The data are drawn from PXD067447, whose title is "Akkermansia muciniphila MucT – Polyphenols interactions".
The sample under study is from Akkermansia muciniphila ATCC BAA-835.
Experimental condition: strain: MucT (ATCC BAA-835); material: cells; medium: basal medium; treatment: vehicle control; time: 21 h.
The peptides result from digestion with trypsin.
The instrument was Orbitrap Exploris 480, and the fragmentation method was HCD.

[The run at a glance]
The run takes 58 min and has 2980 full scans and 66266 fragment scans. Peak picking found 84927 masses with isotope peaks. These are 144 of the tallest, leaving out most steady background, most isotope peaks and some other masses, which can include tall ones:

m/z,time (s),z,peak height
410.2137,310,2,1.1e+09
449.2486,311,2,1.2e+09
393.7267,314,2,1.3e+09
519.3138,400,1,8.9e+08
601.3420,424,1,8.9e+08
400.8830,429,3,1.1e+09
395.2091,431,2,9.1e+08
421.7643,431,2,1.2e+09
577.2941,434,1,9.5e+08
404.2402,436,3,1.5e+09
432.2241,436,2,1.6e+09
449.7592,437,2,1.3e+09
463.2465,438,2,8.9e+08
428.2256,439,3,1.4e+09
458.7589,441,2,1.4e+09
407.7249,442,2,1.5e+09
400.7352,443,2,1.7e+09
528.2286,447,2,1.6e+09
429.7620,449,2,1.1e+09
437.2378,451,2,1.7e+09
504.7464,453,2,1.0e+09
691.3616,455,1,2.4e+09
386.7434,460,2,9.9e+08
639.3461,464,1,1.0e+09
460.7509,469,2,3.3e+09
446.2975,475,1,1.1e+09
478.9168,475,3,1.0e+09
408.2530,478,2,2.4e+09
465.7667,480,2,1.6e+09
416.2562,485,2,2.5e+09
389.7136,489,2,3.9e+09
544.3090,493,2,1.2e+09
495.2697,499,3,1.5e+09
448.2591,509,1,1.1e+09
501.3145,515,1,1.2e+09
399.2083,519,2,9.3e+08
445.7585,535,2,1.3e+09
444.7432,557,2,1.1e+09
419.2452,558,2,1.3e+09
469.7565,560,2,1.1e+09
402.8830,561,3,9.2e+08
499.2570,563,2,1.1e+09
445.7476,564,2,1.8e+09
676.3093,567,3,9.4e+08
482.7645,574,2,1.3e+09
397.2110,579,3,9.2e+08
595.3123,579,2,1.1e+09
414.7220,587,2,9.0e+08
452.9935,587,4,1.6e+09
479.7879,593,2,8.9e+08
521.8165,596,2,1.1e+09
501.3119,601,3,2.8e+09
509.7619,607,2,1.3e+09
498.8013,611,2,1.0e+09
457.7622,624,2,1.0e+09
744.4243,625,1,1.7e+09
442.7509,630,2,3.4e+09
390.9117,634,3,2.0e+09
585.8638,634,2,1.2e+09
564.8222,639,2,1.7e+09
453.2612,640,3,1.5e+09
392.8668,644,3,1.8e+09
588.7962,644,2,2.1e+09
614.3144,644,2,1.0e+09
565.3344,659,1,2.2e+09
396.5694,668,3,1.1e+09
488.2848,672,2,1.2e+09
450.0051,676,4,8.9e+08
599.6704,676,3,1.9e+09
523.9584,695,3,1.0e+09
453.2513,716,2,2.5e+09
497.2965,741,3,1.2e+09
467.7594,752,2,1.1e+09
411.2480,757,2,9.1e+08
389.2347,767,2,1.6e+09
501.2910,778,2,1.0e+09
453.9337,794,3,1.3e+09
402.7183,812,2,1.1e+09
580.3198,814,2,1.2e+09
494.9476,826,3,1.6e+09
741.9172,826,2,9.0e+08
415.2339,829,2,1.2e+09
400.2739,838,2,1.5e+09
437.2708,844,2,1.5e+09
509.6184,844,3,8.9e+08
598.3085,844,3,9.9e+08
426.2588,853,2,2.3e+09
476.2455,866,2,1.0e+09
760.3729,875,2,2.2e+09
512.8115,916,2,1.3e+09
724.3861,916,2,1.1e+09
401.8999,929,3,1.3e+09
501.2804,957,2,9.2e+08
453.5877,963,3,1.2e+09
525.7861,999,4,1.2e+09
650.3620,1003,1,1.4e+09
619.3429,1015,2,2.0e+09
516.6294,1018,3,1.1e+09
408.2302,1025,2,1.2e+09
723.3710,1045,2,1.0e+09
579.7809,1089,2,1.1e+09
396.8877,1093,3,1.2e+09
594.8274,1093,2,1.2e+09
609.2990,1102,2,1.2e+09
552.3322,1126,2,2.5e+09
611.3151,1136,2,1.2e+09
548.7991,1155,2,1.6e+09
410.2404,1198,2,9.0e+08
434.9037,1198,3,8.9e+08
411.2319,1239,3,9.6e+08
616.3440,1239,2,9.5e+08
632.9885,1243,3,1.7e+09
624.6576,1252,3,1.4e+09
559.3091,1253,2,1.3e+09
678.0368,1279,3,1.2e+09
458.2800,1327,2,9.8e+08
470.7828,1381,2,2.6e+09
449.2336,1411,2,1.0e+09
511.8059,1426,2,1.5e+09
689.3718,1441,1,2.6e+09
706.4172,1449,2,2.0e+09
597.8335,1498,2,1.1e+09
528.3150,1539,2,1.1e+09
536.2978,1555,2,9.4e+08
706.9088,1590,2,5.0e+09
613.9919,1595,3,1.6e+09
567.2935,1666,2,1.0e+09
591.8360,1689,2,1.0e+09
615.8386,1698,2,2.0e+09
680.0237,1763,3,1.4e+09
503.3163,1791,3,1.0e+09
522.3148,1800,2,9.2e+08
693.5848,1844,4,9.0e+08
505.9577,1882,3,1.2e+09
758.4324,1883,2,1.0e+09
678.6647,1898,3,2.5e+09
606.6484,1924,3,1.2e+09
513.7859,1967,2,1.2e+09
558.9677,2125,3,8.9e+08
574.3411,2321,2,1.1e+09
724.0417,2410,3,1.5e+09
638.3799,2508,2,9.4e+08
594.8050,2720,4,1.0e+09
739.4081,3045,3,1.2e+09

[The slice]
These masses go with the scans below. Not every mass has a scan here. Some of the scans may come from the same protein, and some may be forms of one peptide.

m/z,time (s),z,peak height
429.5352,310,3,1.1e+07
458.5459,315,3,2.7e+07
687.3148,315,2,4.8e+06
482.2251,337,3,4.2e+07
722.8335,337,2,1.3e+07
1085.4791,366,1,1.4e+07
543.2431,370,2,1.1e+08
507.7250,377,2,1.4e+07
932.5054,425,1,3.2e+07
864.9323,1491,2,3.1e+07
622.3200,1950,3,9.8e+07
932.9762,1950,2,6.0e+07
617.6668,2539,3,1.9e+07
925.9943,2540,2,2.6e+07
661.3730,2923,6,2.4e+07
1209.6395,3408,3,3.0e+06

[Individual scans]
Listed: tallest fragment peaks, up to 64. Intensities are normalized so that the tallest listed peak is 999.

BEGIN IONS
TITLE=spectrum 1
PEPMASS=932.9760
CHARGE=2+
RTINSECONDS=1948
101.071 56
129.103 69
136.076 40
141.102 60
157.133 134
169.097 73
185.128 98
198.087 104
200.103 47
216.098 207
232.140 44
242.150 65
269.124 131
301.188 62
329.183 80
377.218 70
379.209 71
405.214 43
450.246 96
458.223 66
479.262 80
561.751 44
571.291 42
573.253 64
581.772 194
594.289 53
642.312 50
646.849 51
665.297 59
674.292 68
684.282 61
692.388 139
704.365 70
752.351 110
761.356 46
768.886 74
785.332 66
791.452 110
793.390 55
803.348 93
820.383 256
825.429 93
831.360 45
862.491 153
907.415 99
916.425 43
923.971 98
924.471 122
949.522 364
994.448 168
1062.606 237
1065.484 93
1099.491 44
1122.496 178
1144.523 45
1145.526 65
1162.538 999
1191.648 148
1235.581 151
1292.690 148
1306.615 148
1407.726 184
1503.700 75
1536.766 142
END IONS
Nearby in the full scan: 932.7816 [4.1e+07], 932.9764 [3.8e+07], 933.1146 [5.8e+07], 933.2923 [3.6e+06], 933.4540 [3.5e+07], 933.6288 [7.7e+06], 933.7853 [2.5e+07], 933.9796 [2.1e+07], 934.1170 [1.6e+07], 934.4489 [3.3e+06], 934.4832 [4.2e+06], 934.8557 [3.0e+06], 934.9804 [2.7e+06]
Explained peaks: 232.140 y2 +GR; 379.209 y3 +F; 450.246 y4 +A; 692.388 y6 +NK; 791.452 y7 +V; 862.491 y8 +A; 949.522 y9 +S; 1062.606 y10 +L; 1191.648 y11 +E; 1292.690 y12 +T; 646.849 y12^2; 1407.726 y13 +D; 704.365 y13^2; 1536.766 y14 +E; 768.886 y14^2; 825.429 y15^2 +L; 216.098 b3 +SGA; 329.183 b4 +L; 458.223 b5 +E; 573.253 b6 +D; 803.348 b8 +TE; 916.425 b9 +L; 198.087 b3-H2O; 785.332 b8-H2O; 301.188 a4; 923.971 precursor-H2O^2; 924.471 precursor-H2O^2 13C
Putative peptide: SGALEDTELSAVNKAFGR
Match confidence: confident
Protein: Verru_Chthon cassette protein A (Amuc_0172, B2ULX2)
Likely interfering peptide: ALGYMEKPCEIAQSIPASSPEDFNAK, 3+, precursor 932.78. Ions: 185.128 b2; 242.150 b3; 405.214 b4; 479.262 y4; 594.289 y5; 665.297 b6; 793.390 b7; 820.383 y7; 907.415 y8; 994.448 y9; 1065.484 y10; 1122.496 b10; 1162.538 y11; 1235.581 b11; 1306.615 b12

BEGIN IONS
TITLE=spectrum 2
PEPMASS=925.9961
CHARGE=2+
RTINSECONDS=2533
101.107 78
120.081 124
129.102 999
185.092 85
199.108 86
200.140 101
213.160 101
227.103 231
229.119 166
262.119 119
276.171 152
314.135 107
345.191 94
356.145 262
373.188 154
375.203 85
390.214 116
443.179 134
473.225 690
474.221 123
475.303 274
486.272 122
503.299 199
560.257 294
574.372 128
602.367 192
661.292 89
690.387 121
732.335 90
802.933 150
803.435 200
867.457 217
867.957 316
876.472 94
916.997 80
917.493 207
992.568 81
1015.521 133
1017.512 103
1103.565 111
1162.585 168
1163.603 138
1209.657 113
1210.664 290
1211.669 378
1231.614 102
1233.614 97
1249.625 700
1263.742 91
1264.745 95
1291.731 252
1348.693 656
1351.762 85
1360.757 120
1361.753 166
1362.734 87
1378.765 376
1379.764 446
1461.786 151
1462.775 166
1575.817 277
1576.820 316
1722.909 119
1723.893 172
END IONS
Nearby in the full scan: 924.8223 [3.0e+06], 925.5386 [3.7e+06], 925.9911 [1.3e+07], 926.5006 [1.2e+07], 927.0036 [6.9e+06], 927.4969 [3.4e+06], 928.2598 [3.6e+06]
Explained peaks: 473.225 y4; 560.257 y5 +S; 1015.521 y8 +RWL; 1162.585 y9 +F; 1249.625 y10 +S; 1348.693 y11 +V; 1461.786 y12 +I; 1575.817 y13 +N; 276.171 b2 +KF; 390.214 b3 +N; 503.299 b4 +I; 602.367 b5 +V; 992.568 b8 +SFR; 1291.731 b10 +WL; 1378.765 b11 +S; 802.933 b13^2 +PE; 867.457 b14^2 +E; 229.119 y2-H2O; 1231.614 y10-H2O; 373.188 b3-NH3; 486.272 b4-NH3; 1360.757 b11-H2O; 101.107 a1; 475.303 a4; 574.372 a5; 1263.742 a10; 916.997 precursor-H2O^2; 185.092 internal SP; 199.108 internal PE-CO; 213.160 internal IV; 227.103 internal PE; 262.119 internal FN; 314.135 internal SPE; 356.145 internal PEE; 375.203 internal FNI; 443.179 internal SPEE; 120.081 F immonium; 803.435 b13^2 13C; 867.957 b14^2 13C; 1264.745 a10 13C; 1361.753 b11-H2O 13C; 1379.764 b11 13C; 1576.820 y13 13C
Putative peptide: KFNIVSFRWLSPEEV
Match confidence: confident
Protein: Verru_Chthon cassette protein A (Amuc_0172, B2ULX2)

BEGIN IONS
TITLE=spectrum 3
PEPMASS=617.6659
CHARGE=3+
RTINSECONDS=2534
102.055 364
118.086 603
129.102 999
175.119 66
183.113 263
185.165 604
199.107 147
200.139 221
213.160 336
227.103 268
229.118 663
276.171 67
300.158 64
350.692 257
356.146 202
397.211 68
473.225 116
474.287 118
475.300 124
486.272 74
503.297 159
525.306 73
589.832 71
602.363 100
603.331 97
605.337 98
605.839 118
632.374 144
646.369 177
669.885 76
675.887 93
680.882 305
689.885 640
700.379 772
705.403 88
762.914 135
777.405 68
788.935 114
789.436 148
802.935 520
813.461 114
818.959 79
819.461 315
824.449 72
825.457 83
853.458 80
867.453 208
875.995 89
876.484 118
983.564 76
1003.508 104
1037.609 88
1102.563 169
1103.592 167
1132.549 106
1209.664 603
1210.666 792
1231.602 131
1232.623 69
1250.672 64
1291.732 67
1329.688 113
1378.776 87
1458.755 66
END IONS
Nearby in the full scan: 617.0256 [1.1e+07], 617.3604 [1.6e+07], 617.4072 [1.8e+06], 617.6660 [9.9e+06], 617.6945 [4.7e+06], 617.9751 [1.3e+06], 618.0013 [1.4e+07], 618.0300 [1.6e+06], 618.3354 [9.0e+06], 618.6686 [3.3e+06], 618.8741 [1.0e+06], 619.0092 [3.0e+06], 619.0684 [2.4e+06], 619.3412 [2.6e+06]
The same neutral mass as scan 2, in a different charge state and at about the same time. Shared peaks include scan 2's b2, b4, b5, b10, b13^2, b14^2 and y4.
Explained peaks: 118.086 y1 +V; 473.225 y4 +PEE; 276.171 b2 +KF; 503.297 b4 +NI; 602.363 b5 +V; 589.832 b9^2; 1291.732 b10 +L; 646.369 b10^2; 689.885 b11^2 +S; 802.935 b13^2 +PE; 867.453 b14^2 +E; 229.118 y2-H2O; 1231.602 y10-H2O; 486.272 b4-NH3; 680.882 b11-H2O^2; 475.300 a4; 356.146 internal PEE; 102.055 E immonium
Putative peptide: KFNIVSFRWLSPEEV
Match confidence: confident
Protein: Verru_Chthon cassette protein A (Amuc_0172, B2ULX2)
Likely interfering peptide: VLIDAKPEGLLPEWLR, 3+, precursor 617.03. Ions: 175.119 y1; 213.160 b2; 700.379 y5; 813.461 y6; 983.564 y8; 1209.664 y10

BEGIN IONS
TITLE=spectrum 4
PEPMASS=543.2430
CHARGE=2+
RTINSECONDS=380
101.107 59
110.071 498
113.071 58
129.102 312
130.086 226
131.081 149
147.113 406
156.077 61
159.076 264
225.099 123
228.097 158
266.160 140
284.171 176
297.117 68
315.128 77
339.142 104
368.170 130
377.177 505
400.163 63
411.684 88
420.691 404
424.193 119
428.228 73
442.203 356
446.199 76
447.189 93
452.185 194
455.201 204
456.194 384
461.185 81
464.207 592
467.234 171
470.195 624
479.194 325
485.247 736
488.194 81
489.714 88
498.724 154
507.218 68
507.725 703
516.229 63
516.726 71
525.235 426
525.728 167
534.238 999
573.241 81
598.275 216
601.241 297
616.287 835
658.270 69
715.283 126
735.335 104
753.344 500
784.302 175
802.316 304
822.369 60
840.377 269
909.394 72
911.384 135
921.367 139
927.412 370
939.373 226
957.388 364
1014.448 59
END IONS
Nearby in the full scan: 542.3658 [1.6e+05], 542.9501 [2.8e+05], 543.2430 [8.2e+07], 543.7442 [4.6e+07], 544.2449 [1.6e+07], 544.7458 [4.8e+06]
Explained peaks: 147.113 y1 +K; 284.171 y2 +H; 428.228 y4 +GS; 485.247 y5 +G; 616.287 y6 +M; 753.344 y7 +H; 377.177 y7^2; 840.377 y8 +S; 420.691 y8^2; 927.412 y9 +S; 464.207 y9^2; 1014.448 y10 +S; 507.725 y10^2; 159.076 b2 +AS; 470.195 b5 +SSH; 601.241 b6 +M; 715.283 b8 +GG; 802.316 b9 +S; 939.373 b10 +H; 129.102 y1-H2O; 130.086 y1-NH3; 266.160 y2-H2O; 467.234 y5-H2O; 598.275 y6-H2O; 735.335 y7-H2O; 368.170 y7-H2O^2; 822.369 y8-H2O; 411.684 y8-H2O^2; 909.394 y9-H2O; 455.201 y9-H2O^2; 498.724 y10-H2O^2; 228.097 b3-H2O; 315.128 b4-H2O; 452.185 b5-H2O; 784.302 b9-H2O; 921.367 b10-H2O; 461.185 b10-H2O^2; 131.081 a2; 442.203 a5; 573.241 a6; 911.384 a10; 534.238 precursor-H2O^2; 225.099 internal SH; 339.142 internal GGSH; 101.107 K immonium; 110.071 H immonium
Putative peptide: ASSSHMGGSHK
Match confidence: confident
Protein: Uncharacterized protein (CXT95_01455, A0A2N8IXS5)

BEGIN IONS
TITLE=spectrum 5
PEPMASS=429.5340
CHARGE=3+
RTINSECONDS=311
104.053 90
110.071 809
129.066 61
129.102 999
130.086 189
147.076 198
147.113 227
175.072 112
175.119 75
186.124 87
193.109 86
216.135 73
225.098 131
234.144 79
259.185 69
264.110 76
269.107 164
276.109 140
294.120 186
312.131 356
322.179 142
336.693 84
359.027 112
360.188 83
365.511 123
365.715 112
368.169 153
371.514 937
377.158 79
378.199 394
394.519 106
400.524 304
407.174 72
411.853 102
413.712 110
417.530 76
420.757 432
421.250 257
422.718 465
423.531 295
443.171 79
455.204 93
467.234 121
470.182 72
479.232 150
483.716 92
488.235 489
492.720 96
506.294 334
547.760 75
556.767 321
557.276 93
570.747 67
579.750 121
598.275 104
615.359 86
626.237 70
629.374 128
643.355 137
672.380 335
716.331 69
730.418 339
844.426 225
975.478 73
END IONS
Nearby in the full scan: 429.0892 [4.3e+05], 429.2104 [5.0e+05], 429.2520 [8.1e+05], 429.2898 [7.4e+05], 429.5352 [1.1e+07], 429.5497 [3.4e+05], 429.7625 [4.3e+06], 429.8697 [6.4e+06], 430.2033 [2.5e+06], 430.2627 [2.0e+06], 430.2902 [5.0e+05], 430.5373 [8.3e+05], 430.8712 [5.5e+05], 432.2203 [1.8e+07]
Explained peaks: 147.113 y1 +K; 234.144 y2 +S; 378.199 y4 +GS; 506.294 y5 +K; 643.355 y6 +H; 322.179 y6^2; 844.426 y9 +GGS; 422.718 y9^2; 975.478 y10 +M; 488.235 y10^2; 556.767 y11^2 +H; 371.514 y11^3; 400.524 y12^3 +S; 175.072 b2 +SS; 312.131 b3 +H; 443.171 b4 +M; 455.204 b9^2; 483.716 b10^2 +G; 570.747 b12^2 +SS; 129.102 y1-H2O; 130.086 y1-NH3; 216.135 y2-H2O; 360.188 y4-H2O; 413.712 y9-H2O^2; 479.232 y10-H2O^2; 547.760 y11-H2O^2; 294.120 b3-H2O; 626.237 b7-H2O; 147.076 a2; 423.531 precursor-H2O^3; 186.124 internal KG; 225.098 internal SH; 269.107 internal HM; 104.053 M immonium; 110.071 H immonium
Putative peptide: SSHMGGSHKGSSK
Match confidence: confident
Protein: Uncharacterized protein (CXT95_01455, A0A2N8IXS5)

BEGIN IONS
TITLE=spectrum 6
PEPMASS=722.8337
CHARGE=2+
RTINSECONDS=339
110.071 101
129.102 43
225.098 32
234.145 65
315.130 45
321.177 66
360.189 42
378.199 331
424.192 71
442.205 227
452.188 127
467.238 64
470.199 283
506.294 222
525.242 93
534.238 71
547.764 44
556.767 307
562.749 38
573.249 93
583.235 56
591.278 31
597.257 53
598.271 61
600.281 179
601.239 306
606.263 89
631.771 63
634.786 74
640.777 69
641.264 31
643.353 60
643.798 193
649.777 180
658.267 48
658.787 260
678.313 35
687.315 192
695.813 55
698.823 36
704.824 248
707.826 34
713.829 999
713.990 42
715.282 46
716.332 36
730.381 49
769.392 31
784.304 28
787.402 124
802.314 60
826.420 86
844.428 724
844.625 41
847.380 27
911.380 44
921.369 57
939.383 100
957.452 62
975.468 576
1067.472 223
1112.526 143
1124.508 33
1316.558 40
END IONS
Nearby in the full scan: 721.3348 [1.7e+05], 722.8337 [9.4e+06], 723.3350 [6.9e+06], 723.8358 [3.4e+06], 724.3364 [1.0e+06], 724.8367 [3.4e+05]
Compared with scan 5, the neutral mass is about 158.07 Da heavier. The peaks in common include scan 5's y2, y4, y5, y6, y9, y10 and y11^2. Shifted by that mass, divided by the ion's charge: that scan's b3 to 470.199 (b5 here), b4 to 601.239 (b6 here), b9^2 to 534.238 (b11^2 here), b10^2 to 562.749 (b12^2 here), b12^2 to 649.777 (b14^2 here).
Explained peaks: 234.145 y2 +SK; 321.177 y3 +S; 378.199 y4 +G; 506.294 y5 +K; 643.353 y6 +H; 730.381 y7 +S; 787.402 y8 +G; 844.428 y9 +G; 975.468 y10 +M; 1112.526 y11 +H; 556.767 y11^2; 600.281 y12^2 +S; 643.798 y13^2 +S; 687.315 y14^2 +S; 470.199 b5; 601.239 b6 +M; 658.267 b7 +G; 715.282 b8 +G; 802.314 b9 +S; 939.383 b10 +H; 1067.472 b11 +K; 534.238 b11^2; 562.749 b12^2 +G; 606.263 b13^2 +S; 649.777 b14^2 +S; 129.102 y1-H2O; 360.189 y4-H2O; 769.392 y8-H2O; 826.420 y9-H2O; 957.452 y10-H2O; 547.764 y11-H2O^2; 591.278 y12-H2O^2; 678.313 y14-H2O^2; 315.130 b4-H2O; 452.188 b5-H2O; 583.235 b6-H2O; 784.304 b9-H2O; 921.369 b10-H2O; 597.257 b13-H2O^2; 640.777 b14-H2O^2; 641.264 b14-NH3^2; 442.205 a5; 573.249 a6; 911.380 a10; 713.829 precursor-H2O^2; 225.098 internal SH; 110.071 H immonium
Putative peptide: ASSSHMGGSHKGSSK
Match confidence: confident
Protein: Uncharacterized protein (CXT95_01455, A0A2N8IXS5)

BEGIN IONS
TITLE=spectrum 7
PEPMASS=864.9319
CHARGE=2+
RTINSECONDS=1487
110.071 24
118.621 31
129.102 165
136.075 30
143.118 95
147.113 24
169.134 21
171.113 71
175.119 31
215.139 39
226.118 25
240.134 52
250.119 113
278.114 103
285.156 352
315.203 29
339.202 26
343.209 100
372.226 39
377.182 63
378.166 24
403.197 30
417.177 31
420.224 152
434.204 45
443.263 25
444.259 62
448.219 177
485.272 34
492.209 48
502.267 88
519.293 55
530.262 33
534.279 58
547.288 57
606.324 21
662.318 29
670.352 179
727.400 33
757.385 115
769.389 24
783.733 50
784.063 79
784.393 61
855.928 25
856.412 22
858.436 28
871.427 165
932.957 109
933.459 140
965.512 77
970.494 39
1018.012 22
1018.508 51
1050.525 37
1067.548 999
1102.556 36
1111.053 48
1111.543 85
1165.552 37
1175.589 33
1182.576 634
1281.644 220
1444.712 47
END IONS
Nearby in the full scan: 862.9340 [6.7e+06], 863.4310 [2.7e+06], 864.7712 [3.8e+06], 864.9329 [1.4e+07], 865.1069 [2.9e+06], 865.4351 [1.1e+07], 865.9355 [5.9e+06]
Explained peaks: 175.119 y1 +R; 343.209 y3 +PA; 444.259 y4 +T; 670.352 y6 +PE; 757.385 y7 +S; 871.427 y8 +N; 970.494 y9 +V; 1067.548 y10 +P; 534.279 y10^2; 1182.576 y11 +D; 1281.644 y12 +V; 1444.712 y13 +Y; 171.113 b2 +GI; 285.156 b3 +N; 448.219 b4 +Y; 547.288 b5 +V; 662.318 b6 +D; 858.436 b8 +PV; 1050.525 y10-NH3; 1165.552 y11-NH3; 530.262 b5-NH3; 143.118 a2; 420.224 a4; 519.293 a5; 855.928 precursor-H2O^2; 856.412 precursor-NH3^2; 250.119 internal NY-CO; 278.114 internal NY; 377.182 internal NYV; 378.166 internal YVD; 492.209 internal NYVD; 136.075 Y immonium
Putative peptide: GINYVDPVNSPETPAR
Match confidence: confident
Protein: Verru_Chthon cassette protein A (Amuc_0172, B2ULX2)
Likely interfering peptide: LEKGEGLPQYMKDHPVYYAGPAK, 3+, precursor 864.44. Ions: 147.113 y1; 315.203 y3; 372.226 y4; 443.263 y5; 606.324 y6; 727.400 b7; 769.389 y7; 965.512 y9

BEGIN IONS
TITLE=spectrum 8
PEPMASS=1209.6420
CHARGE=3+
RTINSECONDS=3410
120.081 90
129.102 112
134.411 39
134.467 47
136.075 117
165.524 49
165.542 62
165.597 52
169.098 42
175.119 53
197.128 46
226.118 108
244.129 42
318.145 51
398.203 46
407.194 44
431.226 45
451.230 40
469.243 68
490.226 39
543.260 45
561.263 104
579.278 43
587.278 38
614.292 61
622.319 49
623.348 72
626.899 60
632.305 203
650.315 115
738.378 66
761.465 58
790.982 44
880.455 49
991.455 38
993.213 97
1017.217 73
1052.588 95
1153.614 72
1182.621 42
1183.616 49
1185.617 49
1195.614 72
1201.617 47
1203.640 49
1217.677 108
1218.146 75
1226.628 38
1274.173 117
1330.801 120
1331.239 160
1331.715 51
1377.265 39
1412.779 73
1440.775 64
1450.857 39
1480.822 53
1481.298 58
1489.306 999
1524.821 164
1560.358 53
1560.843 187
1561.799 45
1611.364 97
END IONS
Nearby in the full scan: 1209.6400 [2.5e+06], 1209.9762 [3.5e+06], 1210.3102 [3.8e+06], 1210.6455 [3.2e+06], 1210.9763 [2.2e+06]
Explained peaks: 175.119 y1 +R; 623.348 y5; 738.378 y6 +D; 1052.588 y19^2; 1153.614 y21^2 +SD; 1440.775 y26^2; 1489.306 y27^2 +P; 1524.821 y28^2 +A; 1560.358 y29^2 +A; 244.129 b3 +GSV; 407.194 b4 +Y; 579.278 b6 +TA; 650.315 b7 +A; 226.118 b3-H2O; 490.226 b5-H2O; 561.263 b6-H2O; 632.305 b7-H2O; 622.319 a7; 1203.640 precursor-H2O^3; 169.098 internal AP; 318.145 internal PGY; 431.226 internal PGYL; 120.081 F immonium; 136.075 Y immonium
Putative peptide: GSVYTAAPGYLIQSDVLAVLGNILTTRDDTFTVR
Match confidence: probable
Protein: Verru_Chthon cassette protein A (Amuc_0172, B2ULX2)

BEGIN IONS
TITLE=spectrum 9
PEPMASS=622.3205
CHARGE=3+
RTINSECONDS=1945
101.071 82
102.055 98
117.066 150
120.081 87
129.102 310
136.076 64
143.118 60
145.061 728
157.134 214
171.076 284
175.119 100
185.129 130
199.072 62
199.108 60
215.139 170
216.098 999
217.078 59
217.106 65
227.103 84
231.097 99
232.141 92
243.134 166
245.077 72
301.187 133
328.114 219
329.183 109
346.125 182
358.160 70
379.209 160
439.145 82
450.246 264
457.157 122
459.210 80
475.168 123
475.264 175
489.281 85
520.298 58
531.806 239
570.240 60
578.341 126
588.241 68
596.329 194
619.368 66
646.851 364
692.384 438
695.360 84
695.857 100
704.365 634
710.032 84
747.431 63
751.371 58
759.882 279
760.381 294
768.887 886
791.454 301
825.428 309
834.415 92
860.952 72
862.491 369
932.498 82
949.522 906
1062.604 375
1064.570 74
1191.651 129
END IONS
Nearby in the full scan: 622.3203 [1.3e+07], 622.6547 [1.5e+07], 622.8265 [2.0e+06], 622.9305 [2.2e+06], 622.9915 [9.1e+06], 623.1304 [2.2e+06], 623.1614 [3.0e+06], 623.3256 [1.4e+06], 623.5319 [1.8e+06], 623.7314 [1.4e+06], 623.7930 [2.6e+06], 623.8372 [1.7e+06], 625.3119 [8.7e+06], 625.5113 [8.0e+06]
Same neutral mass as scan 1, at another charge and at about the same time. The peaks in common include scan 1's y8, y9, y10, y11, y12^2, y13^2, y14^2 and y15^2.
Explained peaks: 175.119 y1 +R; 232.141 y2 +G; 379.209 y3 +F; 450.246 y4 +A; 578.341 y5 +K; 692.384 y6 +N; 791.454 y7 +V; 862.491 y8 +A; 949.522 y9 +S; 475.264 y9^2; 1062.604 y10 +L; 531.806 y10^2; 1191.651 y11 +E; 596.329 y11^2; 646.851 y12^2 +T; 704.365 y13^2 +D; 768.887 y14^2 +E; 825.428 y15^2 +L; 860.952 y16^2 +A; 145.061 b2 +SG; 216.098 b3 +A; 329.183 b4 +L; 932.498 y9-NH3; 695.360 y13-H2O^2; 695.857 y13-NH3^2; 759.882 y14-H2O^2; 117.066 a2; 301.187 a4; 157.134 internal AL-CO; 185.129 internal AL; 215.139 internal LE-CO; 231.097 internal TE; 243.134 internal LE; 245.077 internal ED; 328.114 internal EDT-H2O; 346.125 internal EDT; 358.160 internal LED; 459.210 internal LEDT; 475.168 internal EDTE; 102.055 E immonium; 120.081 F immonium; 760.381 y14-H2O^2 13C
Putative peptide: SGALEDTELSAVNKAFGR
Match confidence: confident
Protein: Verru_Chthon cassette protein A (Amuc_0172, B2ULX2)

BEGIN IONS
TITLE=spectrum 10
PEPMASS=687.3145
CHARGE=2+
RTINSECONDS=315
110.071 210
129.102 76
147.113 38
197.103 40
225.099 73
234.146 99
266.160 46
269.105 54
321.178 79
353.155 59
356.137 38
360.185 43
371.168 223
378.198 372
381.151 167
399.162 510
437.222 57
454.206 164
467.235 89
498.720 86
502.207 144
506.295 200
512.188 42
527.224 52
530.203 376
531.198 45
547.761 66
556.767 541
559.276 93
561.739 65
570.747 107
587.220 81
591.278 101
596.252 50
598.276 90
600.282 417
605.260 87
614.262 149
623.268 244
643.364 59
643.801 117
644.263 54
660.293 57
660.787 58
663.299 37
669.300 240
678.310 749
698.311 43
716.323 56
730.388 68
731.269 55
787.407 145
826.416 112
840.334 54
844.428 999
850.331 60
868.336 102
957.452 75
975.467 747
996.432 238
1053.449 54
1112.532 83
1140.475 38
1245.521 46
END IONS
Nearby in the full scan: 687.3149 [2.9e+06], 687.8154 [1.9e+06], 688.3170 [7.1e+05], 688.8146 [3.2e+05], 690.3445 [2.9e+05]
Compared with scan 6, the neutral mass is about 71.04 Da lighter. The peaks in common include scan 6's y7, y8, y9, y10, y11, y11^2, y12^2 and y13^2. Shifted by that mass: that scan's b5 to 399.162 (b4 here), b6 to 530.203 (b5 here), b7 to 587.220 (b6 here), b9 to 731.269 (b8 here), b10 to 868.336 (b9 here).
Explained peaks: 147.113 y1 +K; 234.146 y2 +S; 321.178 y3 +S; 378.198 y4 +G; 506.295 y5 +K; 730.388 y7 +SH; 787.407 y8 +G; 844.428 y9 +G; 975.467 y10 +M; 1112.532 y11 +H; 556.767 y11^2; 600.282 y12^2 +S; 643.801 y13^2 +S; 399.162 b4; 530.203 b5 +M; 587.220 b6 +G; 731.269 b8 +GS; 868.336 b9 +H; 996.432 b10 +K; 498.720 b10^2; 1053.449 b11 +G; 527.224 b11^2; 1140.475 b12 +S; 570.747 b12^2; 614.262 b13^2 +S; 129.102 y1-H2O; 360.185 y4-H2O; 826.416 y9-H2O; 957.452 y10-H2O; 547.761 y11-H2O^2; 591.278 y12-H2O^2; 381.151 b4-H2O; 512.188 b5-H2O; 850.331 b9-H2O; 561.739 b12-H2O^2; 605.260 b13-H2O^2; 371.168 a4; 502.207 a5; 678.310 precursor-H2O^2; 197.103 internal SH-CO; 225.099 internal SH; 266.160 internal HK; 269.105 internal HM; 356.137 internal SHM; 110.071 H immonium
Putative peptide: SSSHMGGSHKGSSK
Match confidence: confident
Protein: Uncharacterized protein (CXT95_01455, A0A2N8IXS5)

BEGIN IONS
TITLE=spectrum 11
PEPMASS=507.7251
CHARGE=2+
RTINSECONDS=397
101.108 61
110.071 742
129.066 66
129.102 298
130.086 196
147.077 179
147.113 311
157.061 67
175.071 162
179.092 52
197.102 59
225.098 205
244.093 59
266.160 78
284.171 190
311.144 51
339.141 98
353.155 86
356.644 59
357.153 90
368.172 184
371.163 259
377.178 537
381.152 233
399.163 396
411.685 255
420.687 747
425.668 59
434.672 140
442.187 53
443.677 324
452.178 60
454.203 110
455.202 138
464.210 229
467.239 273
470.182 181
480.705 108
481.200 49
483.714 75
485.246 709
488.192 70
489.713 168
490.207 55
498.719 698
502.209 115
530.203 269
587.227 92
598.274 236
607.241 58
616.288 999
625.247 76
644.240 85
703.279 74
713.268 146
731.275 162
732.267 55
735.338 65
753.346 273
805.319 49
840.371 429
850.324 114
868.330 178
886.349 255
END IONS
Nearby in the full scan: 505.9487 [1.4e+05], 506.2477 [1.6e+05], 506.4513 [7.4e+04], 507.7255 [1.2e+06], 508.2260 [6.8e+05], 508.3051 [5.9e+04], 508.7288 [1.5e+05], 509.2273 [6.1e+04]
Compared with scan 4, the neutral mass is about 71.04 Da lighter. The peaks in common include scan 4's y2, y5, y6, y7, y7^2, y8, y8^2 and y9^2. Moved by the same mass: that scan's b5 to 399.163 (b4 here), b6 to 530.203 (b5 here), b8 to 644.240 (b7 here), b9 to 731.275 (b8 here), b10 to 868.330 (b9 here).
Explained peaks: 147.113 y1 +K; 284.171 y2 +H; 485.246 y5 +GGS; 616.288 y6 +M; 753.346 y7 +H; 377.178 y7^2; 840.371 y8 +S; 420.687 y8^2; 464.210 y9^2 +S; 175.071 b2 +SS; 399.163 b4 +SH; 530.203 b5 +M; 587.227 b6 +G; 644.240 b7 +G; 731.275 b8 +S; 868.330 b9 +H; 434.672 b9^2; 129.102 y1-H2O; 130.086 y1-NH3; 266.160 y2-H2O; 467.239 y5-H2O; 598.274 y6-H2O; 735.338 y7-H2O; 368.172 y7-H2O^2; 411.685 y8-H2O^2; 455.202 y9-H2O^2; 157.061 b2-H2O; 244.093 b3-H2O; 381.152 b4-H2O; 713.268 b8-H2O; 850.324 b9-H2O; 425.668 b9-H2O^2; 147.077 a2; 502.209 a5; 703.279 a8; 498.719 precursor-H2O^2; 197.102 internal SH-CO; 225.098 internal SH; 339.141 internal GGSH; 101.108 K immonium; 110.071 H immonium
Putative peptide: SSSHMGGSHK
Match confidence: confident
Protein: Uncharacterized protein (CXT95_01455, A0A2N8IXS5)

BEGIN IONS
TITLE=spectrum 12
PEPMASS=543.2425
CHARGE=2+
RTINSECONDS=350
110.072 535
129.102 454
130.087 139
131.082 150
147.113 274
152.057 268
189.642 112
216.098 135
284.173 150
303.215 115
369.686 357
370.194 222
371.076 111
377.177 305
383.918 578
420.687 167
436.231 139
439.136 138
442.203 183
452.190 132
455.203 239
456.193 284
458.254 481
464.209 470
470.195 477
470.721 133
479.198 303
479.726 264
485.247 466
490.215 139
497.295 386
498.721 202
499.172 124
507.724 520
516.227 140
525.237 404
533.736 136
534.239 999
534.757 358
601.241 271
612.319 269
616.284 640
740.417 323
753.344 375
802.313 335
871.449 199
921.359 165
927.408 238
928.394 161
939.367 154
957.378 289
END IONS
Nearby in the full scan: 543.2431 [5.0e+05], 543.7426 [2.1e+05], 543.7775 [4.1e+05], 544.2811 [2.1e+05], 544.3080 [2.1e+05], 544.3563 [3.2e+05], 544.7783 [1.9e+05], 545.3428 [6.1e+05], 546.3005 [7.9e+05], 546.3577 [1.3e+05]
The same precursor as scan 4. Recurring here: that scan's y5, y6, y7, y7^2, y8^2, y9, y9^2 and y10^2.
Explained peaks: 147.113 y1 +K; 284.173 y2 +H; 485.247 y5 +GGS; 616.284 y6 +M; 753.344 y7 +H; 377.177 y7^2; 420.687 y8^2 +S; 927.408 y9 +S; 464.209 y9^2; 507.724 y10^2 +S; 470.195 b5; 601.241 b6 +M; 802.313 b9 +GGS; 939.367 b10 +H; 129.102 y1-H2O; 130.087 y1-NH3; 455.203 y9-H2O^2; 498.721 y10-H2O^2; 452.190 b5-H2O; 921.359 b10-H2O; 131.082 a2; 442.203 a5; 534.239 precursor-H2O^2; 110.072 H immonium
Putative peptide: ASSSHMGGSHK
Match confidence: confident
Protein: Uncharacterized protein (CXT95_01455, A0A2N8IXS5)

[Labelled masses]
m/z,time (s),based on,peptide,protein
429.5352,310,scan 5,SSHMGGSHKGSSK,Uncharacterized protein (A0A2N8IXS5)
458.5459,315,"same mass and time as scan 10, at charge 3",SSSHMGGSHKGSSK,Uncharacterized protein (A0A2N8IXS5)
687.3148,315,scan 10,SSSHMGGSHKGSSK,Uncharacterized protein (A0A2N8IXS5)
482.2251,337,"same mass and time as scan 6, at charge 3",ASSSHMGGSHKGSSK,Uncharacterized protein (A0A2N8IXS5)
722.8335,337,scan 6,ASSSHMGGSHKGSSK,Uncharacterized protein (A0A2N8IXS5)
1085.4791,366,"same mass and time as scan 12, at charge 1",ASSSHMGGSHK,Uncharacterized protein (A0A2N8IXS5)
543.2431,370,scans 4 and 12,ASSSHMGGSHK,Uncharacterized protein (A0A2N8IXS5)
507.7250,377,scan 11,SSSHMGGSHK,Uncharacterized protein (A0A2N8IXS5)
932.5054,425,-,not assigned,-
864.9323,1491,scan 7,GINYVDPVNSPETPAR,Verru_Chthon cassette protein A (B2ULX2)
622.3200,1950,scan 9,SGALEDTELSAVNKAFGR,Verru_Chthon cassette protein A (B2ULX2)
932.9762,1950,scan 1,SGALEDTELSAVNKAFGR,Verru_Chthon cassette protein A (B2ULX2)
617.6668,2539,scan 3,KFNIVSFRWLSPEEV,Verru_Chthon cassette protein A (B2ULX2)
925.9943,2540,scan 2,KFNIVSFRWLSPEEV,Verru_Chthon cassette protein A (B2ULX2)
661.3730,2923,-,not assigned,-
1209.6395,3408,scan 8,GSVYTAAPGYLIQSDVLAVLGNILTTRDDTFTVR,Verru_Chthon cassette protein A (B2ULX2)

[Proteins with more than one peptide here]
- Scans 1, 2, 3, 7, 8 and 9: 4 peptides of Verru_Chthon cassette protein A (Amuc_0172, B2ULX2). These scans cover residues 1188-1221, 1246-1261 and 1267-1299 of its 1299 residues.
- Scans 4, 5, 6, 10, 11 and 12: 5 peptides of Uncharacterized protein (CXT95_01455, A0A2N8IXS5). These scans cover residues 15-29 of its 64 residues.